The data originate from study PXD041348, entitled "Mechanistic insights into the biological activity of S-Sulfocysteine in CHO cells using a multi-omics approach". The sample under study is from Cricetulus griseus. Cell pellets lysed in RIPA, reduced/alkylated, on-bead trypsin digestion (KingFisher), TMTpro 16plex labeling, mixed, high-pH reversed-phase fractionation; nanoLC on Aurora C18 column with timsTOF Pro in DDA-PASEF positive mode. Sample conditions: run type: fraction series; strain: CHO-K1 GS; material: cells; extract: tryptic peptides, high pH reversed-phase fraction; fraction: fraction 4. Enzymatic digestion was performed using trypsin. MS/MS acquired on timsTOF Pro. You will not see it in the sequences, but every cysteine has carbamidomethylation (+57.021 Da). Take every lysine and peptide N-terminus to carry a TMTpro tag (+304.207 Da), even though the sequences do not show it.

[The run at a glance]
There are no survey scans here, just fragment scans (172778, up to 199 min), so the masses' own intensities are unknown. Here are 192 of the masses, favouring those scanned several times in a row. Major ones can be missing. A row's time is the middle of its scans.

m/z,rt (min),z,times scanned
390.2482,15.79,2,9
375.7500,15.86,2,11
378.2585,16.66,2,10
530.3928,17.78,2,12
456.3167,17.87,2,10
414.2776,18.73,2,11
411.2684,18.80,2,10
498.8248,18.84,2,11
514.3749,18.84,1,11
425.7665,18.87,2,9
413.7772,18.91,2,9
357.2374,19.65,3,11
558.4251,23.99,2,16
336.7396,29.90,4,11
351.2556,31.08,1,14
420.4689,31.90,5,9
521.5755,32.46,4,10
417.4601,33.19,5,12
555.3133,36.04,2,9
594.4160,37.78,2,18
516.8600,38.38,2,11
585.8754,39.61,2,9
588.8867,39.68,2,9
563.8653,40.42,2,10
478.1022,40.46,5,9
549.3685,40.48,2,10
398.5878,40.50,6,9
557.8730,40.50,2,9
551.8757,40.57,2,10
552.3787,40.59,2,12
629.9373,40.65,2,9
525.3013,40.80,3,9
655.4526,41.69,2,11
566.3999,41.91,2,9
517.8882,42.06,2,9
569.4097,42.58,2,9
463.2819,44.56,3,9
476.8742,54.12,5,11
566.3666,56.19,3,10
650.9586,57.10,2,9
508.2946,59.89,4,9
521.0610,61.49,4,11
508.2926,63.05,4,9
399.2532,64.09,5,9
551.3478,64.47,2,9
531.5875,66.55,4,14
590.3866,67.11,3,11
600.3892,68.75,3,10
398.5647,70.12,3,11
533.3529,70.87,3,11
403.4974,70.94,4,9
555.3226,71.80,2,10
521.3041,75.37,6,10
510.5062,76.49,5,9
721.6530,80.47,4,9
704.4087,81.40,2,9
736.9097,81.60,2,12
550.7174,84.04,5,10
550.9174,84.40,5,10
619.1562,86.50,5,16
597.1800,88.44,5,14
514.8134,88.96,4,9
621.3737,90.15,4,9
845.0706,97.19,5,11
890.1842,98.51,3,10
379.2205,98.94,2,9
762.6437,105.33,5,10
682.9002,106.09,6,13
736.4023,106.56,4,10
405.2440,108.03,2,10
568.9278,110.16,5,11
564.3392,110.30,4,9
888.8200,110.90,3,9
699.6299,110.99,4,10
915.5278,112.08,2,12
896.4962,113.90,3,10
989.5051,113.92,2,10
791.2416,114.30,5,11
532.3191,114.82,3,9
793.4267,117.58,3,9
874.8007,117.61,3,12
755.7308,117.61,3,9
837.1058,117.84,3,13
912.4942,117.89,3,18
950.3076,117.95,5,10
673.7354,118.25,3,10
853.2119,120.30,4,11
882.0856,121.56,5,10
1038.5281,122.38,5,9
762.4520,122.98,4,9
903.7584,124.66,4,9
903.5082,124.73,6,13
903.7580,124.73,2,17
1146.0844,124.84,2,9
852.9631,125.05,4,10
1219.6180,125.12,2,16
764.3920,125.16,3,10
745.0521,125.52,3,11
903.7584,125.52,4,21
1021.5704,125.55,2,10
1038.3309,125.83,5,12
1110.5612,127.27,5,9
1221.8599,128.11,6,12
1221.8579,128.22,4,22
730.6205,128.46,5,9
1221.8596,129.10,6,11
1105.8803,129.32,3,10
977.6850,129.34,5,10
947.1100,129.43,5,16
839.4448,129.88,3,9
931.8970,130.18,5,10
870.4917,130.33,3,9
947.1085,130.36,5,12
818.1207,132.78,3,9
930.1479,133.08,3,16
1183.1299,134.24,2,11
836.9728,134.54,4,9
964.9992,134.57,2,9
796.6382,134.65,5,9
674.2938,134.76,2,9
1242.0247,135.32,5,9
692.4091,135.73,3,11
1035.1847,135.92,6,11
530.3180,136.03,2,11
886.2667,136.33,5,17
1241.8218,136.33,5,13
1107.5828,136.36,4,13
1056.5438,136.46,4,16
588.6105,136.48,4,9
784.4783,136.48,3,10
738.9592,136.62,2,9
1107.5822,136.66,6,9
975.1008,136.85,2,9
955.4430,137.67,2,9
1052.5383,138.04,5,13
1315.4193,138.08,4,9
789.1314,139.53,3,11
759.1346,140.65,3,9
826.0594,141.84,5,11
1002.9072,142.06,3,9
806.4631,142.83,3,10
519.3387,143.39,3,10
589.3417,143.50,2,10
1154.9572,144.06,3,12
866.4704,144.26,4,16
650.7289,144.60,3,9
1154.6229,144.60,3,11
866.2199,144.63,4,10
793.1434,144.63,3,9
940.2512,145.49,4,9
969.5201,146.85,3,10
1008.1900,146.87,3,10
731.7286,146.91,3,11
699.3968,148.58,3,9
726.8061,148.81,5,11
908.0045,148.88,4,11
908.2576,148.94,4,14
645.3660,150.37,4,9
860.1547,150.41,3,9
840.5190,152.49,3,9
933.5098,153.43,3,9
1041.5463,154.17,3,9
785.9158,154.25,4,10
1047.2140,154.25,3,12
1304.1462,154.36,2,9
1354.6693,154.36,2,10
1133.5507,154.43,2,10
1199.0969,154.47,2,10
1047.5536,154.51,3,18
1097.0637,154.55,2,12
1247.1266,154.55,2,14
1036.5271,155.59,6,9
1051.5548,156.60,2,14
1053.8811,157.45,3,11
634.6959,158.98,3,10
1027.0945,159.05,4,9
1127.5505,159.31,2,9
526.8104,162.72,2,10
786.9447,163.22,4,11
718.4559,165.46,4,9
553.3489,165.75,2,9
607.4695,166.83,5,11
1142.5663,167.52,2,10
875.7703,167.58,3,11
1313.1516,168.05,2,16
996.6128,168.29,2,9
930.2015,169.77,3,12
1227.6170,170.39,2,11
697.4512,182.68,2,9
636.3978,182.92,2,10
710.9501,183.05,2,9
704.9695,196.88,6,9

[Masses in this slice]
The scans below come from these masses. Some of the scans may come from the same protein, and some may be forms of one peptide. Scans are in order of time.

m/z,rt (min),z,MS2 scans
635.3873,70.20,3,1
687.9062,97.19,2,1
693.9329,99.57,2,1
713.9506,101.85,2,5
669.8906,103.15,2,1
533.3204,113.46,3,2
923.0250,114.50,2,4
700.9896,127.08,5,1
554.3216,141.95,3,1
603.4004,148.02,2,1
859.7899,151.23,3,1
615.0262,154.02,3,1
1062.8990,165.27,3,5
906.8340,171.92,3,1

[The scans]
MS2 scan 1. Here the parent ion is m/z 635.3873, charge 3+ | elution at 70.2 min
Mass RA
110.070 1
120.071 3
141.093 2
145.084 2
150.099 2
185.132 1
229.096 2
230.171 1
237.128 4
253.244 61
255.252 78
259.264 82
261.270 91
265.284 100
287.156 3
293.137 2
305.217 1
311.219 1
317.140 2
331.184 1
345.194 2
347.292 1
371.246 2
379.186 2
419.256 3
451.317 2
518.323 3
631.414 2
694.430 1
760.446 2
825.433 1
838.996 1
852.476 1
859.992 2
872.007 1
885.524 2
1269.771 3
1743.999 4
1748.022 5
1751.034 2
Leading candidate: NVIETCKK
Confidence: 0.90
What each peak is: b1 (419.256) | y1 (451.317) | b2 (518.323) | b3 (631.414) | b4 (760.446)

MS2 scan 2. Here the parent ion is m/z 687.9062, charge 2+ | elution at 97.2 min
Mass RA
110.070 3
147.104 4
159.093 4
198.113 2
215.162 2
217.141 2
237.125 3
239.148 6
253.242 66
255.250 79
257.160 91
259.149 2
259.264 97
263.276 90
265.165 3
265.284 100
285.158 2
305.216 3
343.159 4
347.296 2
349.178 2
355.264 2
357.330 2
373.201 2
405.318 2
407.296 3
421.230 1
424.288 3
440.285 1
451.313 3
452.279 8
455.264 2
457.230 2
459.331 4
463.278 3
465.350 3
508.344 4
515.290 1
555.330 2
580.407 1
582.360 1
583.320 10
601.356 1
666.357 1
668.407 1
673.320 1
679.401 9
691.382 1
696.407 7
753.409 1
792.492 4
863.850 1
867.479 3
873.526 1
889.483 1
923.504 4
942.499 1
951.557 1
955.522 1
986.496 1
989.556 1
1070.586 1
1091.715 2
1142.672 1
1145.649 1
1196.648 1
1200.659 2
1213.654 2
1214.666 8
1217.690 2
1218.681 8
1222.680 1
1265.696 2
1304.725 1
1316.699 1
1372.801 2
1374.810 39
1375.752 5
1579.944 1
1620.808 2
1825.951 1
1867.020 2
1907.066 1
Leading candidate: FMIGNGK
Confidence: 0.90
What each peak is: tag ion (305.216) | a1 (424.288) | y1 (451.313) | b1 (452.279) | y2 (508.344) | a2 (555.330) | b2 (583.320) | a3 (668.407) | y4 (679.401) | b3 (696.407) | y5 (792.492) | b5 (867.479) | precursor (1374.810)

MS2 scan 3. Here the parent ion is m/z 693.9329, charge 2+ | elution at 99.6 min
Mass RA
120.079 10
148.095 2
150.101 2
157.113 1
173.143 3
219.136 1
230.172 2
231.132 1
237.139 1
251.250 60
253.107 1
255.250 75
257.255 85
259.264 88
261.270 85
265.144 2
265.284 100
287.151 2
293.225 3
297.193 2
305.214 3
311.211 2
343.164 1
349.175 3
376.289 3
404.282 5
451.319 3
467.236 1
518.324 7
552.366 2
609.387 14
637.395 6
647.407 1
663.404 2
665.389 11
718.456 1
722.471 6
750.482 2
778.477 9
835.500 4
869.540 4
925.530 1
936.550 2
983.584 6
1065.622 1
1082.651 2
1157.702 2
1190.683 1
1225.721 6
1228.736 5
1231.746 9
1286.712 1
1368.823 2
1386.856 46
Leading candidate: VNFIGTK
Confidence: 0.90
What each peak is: imm(F) (120.079) | tag ion (305.214) | a1 (376.289) | b1 (404.282) | y1 (451.319) | b2 (518.324) | y2 (552.366) | y3 (609.387) | a3 (637.395) | b3 (665.389) | y4 (722.471) | a4 (750.482) | b4 (778.477) | b5 (835.500) | y5 (869.540) | b6 (936.550) | y6 (983.584) | precursor (1386.856)

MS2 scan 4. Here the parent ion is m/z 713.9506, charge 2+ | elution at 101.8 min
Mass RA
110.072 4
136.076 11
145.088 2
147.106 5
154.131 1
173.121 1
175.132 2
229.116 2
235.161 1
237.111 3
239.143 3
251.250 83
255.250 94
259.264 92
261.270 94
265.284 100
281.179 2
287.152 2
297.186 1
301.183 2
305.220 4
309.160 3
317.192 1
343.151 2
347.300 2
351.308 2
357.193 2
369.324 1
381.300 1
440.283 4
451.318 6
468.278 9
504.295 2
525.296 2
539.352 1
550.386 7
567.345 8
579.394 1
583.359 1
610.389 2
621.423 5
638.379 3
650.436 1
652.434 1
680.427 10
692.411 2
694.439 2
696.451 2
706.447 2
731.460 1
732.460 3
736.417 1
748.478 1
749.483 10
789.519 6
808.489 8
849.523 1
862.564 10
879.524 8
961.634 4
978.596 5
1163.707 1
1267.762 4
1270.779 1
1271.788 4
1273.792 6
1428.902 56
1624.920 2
Leading candidate: YGLLQPK
Confidence: 0.65
Not ruled out: YGIPIGAK 0.25
What each peak is for the first candidate: imm(Y) (136.076) | a1 (440.283) | y1 (451.318) | b1 (468.278) | b2 (525.296) | a3 (610.389) | b3 (638.379) | y4 (789.519) | b5 (879.524)

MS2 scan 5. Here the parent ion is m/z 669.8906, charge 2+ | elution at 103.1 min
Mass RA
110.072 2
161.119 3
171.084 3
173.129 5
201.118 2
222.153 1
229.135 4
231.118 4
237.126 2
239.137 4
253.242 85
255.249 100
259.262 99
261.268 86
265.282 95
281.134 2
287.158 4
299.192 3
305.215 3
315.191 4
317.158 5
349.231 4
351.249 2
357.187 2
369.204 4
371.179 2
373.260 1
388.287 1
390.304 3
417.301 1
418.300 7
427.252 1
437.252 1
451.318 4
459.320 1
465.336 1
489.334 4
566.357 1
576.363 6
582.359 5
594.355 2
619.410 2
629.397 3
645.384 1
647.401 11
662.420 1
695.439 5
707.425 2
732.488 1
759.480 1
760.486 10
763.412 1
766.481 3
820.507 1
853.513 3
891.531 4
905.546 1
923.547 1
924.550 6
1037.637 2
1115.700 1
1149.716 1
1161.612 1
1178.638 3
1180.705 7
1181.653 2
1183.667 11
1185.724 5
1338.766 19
Leading candidate: no confident match

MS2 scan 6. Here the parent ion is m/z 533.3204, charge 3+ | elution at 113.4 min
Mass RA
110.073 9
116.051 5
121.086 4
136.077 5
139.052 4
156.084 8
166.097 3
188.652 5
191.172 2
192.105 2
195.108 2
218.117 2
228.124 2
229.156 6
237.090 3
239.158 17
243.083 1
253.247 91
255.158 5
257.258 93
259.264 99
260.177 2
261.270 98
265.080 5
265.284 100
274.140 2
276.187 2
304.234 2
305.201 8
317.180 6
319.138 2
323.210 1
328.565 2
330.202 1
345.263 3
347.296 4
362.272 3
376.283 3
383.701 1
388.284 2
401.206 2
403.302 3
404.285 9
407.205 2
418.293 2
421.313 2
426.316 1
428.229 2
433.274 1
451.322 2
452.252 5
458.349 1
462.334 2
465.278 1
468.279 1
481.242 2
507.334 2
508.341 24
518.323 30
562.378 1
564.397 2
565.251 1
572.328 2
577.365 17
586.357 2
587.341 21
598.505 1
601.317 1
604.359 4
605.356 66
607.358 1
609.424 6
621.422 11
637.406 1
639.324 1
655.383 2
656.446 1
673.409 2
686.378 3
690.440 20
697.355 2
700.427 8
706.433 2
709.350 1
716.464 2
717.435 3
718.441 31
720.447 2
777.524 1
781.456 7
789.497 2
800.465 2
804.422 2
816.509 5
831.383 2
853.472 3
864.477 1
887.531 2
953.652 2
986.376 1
Leading candidate: VNSLVCLGK
Confidence: 0.99
What each peak is: a1 (376.283) | b1 (404.285) | y1 (451.322) | y2 (508.341) | b2 (518.323) | a3 (577.365) | b3-H2O (587.341) | b3 (605.356) | y3 (621.422) | b4-H2O (700.427) | b4 (718.441) | y4 (781.456)

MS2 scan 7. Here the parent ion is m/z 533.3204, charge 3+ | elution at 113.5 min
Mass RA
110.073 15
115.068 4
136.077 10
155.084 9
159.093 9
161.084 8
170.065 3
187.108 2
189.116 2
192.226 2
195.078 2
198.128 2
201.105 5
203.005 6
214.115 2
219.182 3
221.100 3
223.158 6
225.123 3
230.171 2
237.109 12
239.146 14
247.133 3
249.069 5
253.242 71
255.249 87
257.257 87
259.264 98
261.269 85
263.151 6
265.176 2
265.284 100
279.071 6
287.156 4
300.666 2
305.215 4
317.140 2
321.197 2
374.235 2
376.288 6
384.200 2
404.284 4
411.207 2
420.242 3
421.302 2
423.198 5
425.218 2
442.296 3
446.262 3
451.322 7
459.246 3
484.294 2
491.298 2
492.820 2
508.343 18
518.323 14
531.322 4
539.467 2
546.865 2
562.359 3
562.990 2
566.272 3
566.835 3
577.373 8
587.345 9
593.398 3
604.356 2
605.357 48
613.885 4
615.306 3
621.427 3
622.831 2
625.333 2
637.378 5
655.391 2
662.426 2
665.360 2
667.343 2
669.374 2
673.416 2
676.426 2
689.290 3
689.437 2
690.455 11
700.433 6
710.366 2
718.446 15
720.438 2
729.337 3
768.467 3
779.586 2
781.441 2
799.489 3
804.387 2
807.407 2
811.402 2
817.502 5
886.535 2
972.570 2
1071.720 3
The same precursor as scan 6 and at about the same time. The peaks in common include scan 6's b1, b2, b3, b4, y1, y2 and y3.
Leading candidate: VNSLVCLGK
Confidence: 0.99
What each peak is: tag ion (305.215) | a1 (376.288) | b1 (404.284) | y1 (451.322) | y2 (508.343) | b2 (518.323) | a3 (577.373) | b3-H2O (587.345) | b3 (605.357) | y3 (621.427) | b4-H2O (700.433) | b4 (718.446) | b5-H2O (799.489) | b5 (817.502)

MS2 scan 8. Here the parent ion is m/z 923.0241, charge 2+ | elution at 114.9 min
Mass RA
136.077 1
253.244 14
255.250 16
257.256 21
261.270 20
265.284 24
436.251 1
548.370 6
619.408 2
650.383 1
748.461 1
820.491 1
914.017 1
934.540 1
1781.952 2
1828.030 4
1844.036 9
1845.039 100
Leading candidate: MLTGLNYEAPK
Confidence: 0.90
What each peak is: imm(Y) (136.077) | b1 (436.251) | y2 (548.370) | y3 (619.408) | b3 (650.383) | y4 (748.461) | b5 (820.491) | precursor-H2O^2 (914.017) | b6 (934.540) | precursor (1845.039)

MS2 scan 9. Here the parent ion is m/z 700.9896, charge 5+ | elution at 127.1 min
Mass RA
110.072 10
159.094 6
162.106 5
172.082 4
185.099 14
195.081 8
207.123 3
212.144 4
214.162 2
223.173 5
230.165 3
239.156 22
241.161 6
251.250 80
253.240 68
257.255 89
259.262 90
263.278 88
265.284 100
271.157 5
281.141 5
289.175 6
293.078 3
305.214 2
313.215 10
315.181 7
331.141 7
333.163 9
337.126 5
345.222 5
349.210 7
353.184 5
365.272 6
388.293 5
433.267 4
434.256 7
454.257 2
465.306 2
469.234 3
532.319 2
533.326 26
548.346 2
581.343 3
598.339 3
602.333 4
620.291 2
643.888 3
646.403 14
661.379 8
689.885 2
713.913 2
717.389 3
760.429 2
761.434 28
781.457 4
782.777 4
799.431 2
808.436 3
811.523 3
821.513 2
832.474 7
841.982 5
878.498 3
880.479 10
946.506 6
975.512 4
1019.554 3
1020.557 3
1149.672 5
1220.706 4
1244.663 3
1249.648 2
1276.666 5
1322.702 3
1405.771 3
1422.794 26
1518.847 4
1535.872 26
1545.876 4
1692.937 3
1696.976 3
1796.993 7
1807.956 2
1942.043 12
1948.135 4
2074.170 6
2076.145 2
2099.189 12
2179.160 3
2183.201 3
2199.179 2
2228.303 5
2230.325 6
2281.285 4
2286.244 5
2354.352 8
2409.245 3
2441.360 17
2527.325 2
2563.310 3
Leading candidate: EVLDANNPDKNFLTTAIRPHGIFGPR
Confidence: 0.99
What each peak is: imm(H) (110.072) | tag ion (305.214) | b1 (434.256) | b2 (533.326) | y11-NH3^2 (602.333) | b3 (646.403) | y12^2 (661.379) | b4 (761.434) | b5 (832.474) | y15^2 (841.982) | y8 (880.479) | b6 (946.506) | y9-NH3 (1019.554) | y9-NH3 M+1 (1020.557) | y10 (1149.672) | y11 (1220.706) | y13-NH3 (1405.771) | y13 (1422.794) | y14-NH3 (1518.847) | y14 (1535.872) | y16 (1796.993) | y19 (2441.360)

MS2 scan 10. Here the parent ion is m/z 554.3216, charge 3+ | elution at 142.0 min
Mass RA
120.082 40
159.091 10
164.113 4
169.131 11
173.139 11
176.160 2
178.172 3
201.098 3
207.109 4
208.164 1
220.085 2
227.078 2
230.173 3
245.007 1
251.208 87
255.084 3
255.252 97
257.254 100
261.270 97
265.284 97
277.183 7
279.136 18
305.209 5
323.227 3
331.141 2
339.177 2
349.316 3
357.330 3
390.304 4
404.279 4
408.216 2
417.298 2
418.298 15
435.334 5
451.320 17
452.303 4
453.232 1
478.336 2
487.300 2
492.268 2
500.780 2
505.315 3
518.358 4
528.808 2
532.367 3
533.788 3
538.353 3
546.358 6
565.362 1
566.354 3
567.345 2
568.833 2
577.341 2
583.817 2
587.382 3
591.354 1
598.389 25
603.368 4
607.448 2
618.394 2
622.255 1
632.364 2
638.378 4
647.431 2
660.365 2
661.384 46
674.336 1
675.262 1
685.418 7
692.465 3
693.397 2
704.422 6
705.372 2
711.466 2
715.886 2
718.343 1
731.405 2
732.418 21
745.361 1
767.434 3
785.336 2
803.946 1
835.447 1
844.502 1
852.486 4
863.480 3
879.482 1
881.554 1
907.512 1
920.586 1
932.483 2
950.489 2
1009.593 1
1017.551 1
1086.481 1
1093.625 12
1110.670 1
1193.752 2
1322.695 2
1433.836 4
Leading candidate: LQDAMSIFK
Confidence: 0.90
What each peak is: imm(F) (120.082) | a1 (390.304) | b1 (418.298) | y1 (451.320) | a2 (518.358) | b2 (546.358) | y2 (598.389) | b3 (661.384) | a4 (704.422) | y3 (711.466) | b4 (732.418) | b6-H2O (932.483) | b6 (950.489)

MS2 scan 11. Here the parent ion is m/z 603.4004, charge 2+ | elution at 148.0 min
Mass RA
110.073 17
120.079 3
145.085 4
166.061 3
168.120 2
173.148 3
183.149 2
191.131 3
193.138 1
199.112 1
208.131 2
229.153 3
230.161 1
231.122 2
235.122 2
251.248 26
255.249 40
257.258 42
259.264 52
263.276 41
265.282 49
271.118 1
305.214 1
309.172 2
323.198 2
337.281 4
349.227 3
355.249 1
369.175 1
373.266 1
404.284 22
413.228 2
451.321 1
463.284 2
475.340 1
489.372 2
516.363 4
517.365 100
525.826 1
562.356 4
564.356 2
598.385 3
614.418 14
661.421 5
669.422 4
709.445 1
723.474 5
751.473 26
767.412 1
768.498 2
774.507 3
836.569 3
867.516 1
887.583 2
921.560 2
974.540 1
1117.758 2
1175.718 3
Leading candidate: VLPHLIPL
Confidence: 0.90
What each peak is: imm(H) (110.073) | y2 (229.153) | tag ion (305.214) | b1 (404.284) | a2 (489.372) | b2 (517.365) | b3 (614.418) | b4 (751.473)

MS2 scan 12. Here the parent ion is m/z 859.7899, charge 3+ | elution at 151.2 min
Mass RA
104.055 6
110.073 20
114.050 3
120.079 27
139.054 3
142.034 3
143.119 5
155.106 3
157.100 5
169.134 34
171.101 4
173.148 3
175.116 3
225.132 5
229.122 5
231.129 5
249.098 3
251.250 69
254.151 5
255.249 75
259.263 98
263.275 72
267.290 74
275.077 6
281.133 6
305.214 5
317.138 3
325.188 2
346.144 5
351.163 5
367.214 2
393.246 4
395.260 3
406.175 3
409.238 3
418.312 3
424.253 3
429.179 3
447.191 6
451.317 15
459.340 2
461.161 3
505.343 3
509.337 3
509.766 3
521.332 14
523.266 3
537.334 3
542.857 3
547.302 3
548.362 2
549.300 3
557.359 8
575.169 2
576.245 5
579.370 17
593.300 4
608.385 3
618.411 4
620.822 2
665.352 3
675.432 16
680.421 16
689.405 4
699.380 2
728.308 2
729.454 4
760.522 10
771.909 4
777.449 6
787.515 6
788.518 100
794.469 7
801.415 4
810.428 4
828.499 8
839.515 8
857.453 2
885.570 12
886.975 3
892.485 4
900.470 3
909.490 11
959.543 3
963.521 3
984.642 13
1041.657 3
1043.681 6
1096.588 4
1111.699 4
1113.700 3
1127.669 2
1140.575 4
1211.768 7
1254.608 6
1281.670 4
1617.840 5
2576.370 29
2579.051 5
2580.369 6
Leading candidate: CTVIGGSGFLGQHMVEQLLAR
Confidence: 0.90
What each peak is: imm(M) (104.055) | imm(H) (110.073) | imm(F) (120.079) | y1 (175.116) | tag ion (305.214) | b3 (665.352) | b13-NH3^2 (801.415) | y7 (828.499) | b6 (892.485) | y17^2 (900.470) | y8 (959.543) | y9 (1096.588) | y11 (1281.670)
Likely co-fragmented peptide: ISLGLPVGAVINCADNTGAK [z=3] - y1 (451.317) | b3 (618.411) | b4 (675.432) | y4 (680.421) | b5 (788.518) | y5 (794.469) | b6 (885.570) | y6 (909.490) | b7 (984.642) | b8 (1041.657) | b10 (1211.768) | y9 (1254.608)

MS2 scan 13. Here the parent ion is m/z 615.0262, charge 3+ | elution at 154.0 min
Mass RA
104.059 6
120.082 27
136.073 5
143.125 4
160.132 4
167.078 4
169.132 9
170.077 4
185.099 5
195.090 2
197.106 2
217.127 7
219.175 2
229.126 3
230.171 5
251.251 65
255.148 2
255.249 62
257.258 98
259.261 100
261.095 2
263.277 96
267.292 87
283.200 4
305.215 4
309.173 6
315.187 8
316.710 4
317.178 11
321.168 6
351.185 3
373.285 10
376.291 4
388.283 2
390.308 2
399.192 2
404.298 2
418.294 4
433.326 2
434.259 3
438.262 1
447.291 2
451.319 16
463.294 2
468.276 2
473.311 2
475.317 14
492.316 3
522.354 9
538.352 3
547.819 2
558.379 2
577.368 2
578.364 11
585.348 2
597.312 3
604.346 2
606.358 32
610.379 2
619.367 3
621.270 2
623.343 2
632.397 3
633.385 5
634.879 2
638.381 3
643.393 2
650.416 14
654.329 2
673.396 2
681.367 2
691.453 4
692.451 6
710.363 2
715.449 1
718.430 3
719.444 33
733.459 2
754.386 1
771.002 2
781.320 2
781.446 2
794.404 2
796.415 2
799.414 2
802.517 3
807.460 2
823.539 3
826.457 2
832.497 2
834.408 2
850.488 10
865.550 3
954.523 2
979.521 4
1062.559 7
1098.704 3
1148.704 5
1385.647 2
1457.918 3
Leading candidate: LGMLMETIQAK
Confidence: 0.99
What each peak is: tag ion (305.215) | a1 (390.308) | b1 (418.294) | y1 (451.319) | b2 (475.317) | y2 (522.354) | a3 (578.364) | b3 (606.358) | y8^2 (619.367) | y3-NH3 (633.385) | y3 (650.416) | b4 (719.444) | b5 (850.488) | b6 (979.521) | b7-H2O (1062.559)

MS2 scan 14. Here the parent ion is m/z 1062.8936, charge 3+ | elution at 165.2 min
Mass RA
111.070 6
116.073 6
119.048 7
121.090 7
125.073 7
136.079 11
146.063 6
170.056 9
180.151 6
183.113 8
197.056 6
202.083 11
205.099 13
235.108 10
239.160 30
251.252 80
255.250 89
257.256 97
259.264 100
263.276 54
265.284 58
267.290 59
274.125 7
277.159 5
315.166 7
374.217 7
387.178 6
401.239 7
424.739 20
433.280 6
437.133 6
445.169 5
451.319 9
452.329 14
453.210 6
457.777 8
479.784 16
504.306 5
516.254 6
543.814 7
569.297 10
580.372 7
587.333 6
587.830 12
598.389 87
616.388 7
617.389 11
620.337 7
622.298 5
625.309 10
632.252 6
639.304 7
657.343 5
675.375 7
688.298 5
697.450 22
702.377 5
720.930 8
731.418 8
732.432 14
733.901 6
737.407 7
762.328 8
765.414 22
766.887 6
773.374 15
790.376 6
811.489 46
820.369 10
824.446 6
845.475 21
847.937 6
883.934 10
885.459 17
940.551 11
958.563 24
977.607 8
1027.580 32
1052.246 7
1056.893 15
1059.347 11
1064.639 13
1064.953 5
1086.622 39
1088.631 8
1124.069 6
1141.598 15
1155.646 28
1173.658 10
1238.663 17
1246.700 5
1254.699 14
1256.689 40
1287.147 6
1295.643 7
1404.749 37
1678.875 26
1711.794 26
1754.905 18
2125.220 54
Leading candidate: QALNNLQSTFSGFGYINSENVFK
Confidence: 0.99
What each peak is: int. INS (315.166) | b1 (433.280) | int. NSEN (445.169) | y1 (451.319) | b2 (504.306) | y2 (598.389) | b3 (617.389) | y3 (697.450) | y4 (811.489) | b5 (845.475) | y5 (940.551) | b6 (958.563) | y6 (1027.580) | precursor-H2O^3 (1056.893) | b7 (1086.622) | y7 (1141.598) | b8-H2O (1155.646) | b8 (1173.658) | y8 (1254.699) | b9-H2O (1256.689) | b10-NH3 (1404.749) | y12 (1678.875)

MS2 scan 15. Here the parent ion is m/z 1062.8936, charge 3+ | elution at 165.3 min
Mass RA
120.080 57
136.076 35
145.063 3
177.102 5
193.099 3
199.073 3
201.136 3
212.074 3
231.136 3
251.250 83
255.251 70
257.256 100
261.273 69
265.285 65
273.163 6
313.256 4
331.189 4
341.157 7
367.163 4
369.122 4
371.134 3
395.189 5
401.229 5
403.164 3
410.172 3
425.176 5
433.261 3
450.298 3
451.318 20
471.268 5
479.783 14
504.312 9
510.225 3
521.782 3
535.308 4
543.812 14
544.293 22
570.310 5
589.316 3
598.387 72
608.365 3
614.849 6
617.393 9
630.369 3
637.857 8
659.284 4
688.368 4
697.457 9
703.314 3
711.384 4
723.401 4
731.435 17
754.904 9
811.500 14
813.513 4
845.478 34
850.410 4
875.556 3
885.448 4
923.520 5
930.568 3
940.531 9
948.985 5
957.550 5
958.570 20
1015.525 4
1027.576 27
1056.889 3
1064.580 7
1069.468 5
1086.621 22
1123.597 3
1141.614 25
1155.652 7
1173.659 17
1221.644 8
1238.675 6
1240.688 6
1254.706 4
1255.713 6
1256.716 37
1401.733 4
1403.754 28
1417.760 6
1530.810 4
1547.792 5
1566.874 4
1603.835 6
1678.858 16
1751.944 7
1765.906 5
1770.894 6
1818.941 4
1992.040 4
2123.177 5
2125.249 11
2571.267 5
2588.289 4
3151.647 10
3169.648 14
The same precursor as scan 14 and at about the same time. The peaks in common include scan 14's y2, y3, y4, y5, y6, y7, y8 and y12.
Leading candidate: QALNNLQSTFSGFGYINSENVFK
Confidence: 0.99
What each peak is: imm(F) (120.080) | imm(Y) (136.076) | y1 (451.318) | b2 (504.312) | y2 (598.387) | b3 (617.393) | y3 (697.457) | b4 (731.435) | y4 (811.500) | b5 (845.478) | y5-NH3 (923.520) | a6 (930.568) | y5 (940.531) | b6 (958.570) | y6 (1027.576) | precursor-H2O^3 (1056.889) | b7 (1086.621) | y7-H2O (1123.597) | y7 (1141.614) | b8-H2O (1155.652) | b8 (1173.659) | y8 (1254.706) | y8 M+1 (1255.713) | b10-H2O (1403.754) | y9 (1417.760) | b12-H2O (1547.792) | y11-H2O (1603.835) | y12 (1678.858) | y13 (1765.906) | b21-H2O (2571.267)

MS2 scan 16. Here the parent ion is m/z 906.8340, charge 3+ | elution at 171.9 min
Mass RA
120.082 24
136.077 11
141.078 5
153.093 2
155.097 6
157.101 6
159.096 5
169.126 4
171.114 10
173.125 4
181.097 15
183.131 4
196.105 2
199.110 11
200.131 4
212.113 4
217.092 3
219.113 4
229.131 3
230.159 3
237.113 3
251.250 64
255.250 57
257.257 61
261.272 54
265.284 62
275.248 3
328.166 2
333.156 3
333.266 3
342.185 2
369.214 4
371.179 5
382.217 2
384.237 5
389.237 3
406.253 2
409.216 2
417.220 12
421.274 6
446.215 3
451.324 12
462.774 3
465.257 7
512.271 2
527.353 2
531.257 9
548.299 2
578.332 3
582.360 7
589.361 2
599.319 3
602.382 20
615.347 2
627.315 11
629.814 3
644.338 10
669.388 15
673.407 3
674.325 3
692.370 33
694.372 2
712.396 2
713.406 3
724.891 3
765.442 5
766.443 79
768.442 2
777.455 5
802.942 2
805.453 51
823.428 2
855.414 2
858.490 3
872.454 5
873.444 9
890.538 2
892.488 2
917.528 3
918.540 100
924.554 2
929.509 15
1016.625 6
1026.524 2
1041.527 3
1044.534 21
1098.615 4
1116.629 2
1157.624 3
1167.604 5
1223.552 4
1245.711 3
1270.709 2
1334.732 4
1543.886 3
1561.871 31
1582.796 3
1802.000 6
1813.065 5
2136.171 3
Leading candidate: CLNIIPTFANLIDYPSMK
Confidence: 0.90
Not ruled out: CLNIIPTFANIIDYPSMK 0.05
What each peak is for the first candidate: imm(F) (120.082) | imm(Y) (136.077) | int. FA (219.113) | int. FAN (333.156) | y1 (451.324) | y5^2 (465.257) | int. PTFAN (531.257) | b2 (578.332) | y2 (582.360) | int. PTFANL (644.338) | y3 (669.388) | b3 (692.370) | y4 (766.443) | a4 (777.455) | b4 (805.453) | a5 (890.538) | b5 (918.540) | y5 (929.509) | y6-H2O (1026.524) | y6 (1044.534) | b7-H2O (1098.615) | b7 (1116.629) | y7 (1157.624) | b8-H2O (1245.711) | y8 (1270.709) | b9 (1334.732) | b11 (1561.871)

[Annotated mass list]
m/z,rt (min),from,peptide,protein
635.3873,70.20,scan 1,NVIETCKK,Nsdhl
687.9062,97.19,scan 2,FMIGNGK,Nsdhl
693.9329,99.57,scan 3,VNFIGTK,Nsdhl
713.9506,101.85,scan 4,YGLLQPK (uncertain),"a variant or close relative of SCY1-like protein 2 isoform X2 (A0A9J7J7E3), if the peptide is right"
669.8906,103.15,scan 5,unknown,-
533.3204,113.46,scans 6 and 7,VNSLVCLGK,SCY1-like protein 2 isoform X2 (A0A9J7J7E3)
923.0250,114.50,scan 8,MLTGLNYEAPK,Nsdhl
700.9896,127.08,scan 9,EVLDANNPDKNFLTTAIRPHGIFGPR,Nsdhl
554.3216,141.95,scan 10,LQDAMSIFK,Tbc1d2b
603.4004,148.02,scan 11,VLPHLIPL,SCY1-like protein 2 isoform X2 (A0A9J7J7E3)
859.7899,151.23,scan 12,CTVIGGSGFLGQHMVEQLLAR,Nsdhl
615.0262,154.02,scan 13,LGMLMETIQAK,Tbc1d2b
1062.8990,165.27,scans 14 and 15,QALNNLQSTFSGFGYINSENVFK,Rfc2
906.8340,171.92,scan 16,CLNIIPTFANLIDYPSMK,SCY1-like protein 2 isoform X2 (A0A9J7J7E3)

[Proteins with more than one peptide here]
- Scans 1, 2, 3, 8, 9 and 12: 6 peptides of Sterol-4-alpha-carboxylate 3-dehydrogenase, decarboxylating (Nsdhl, A0A8C2M9Y1). These scans cover residues 25-45, 105-119, 167-192, 211-217 and 267-277 of its 358 residues.
- Scans 6, 7, 11 and 16: 3 peptides of SCY1-like protein 2 isoform X2 (LOC103160199, A0A9J7J7E3). These scans cover residues 468-485, 506-514 and 570-577 of its 929 residues. Scan 4 may belong here too.
- Scans 10 and 13: 2 peptides of TBC1 domain family member 2B (Tbc1d2b, A0A8C2MI54). These scans cover residues 439-449 and 877-885 of its 962 residues.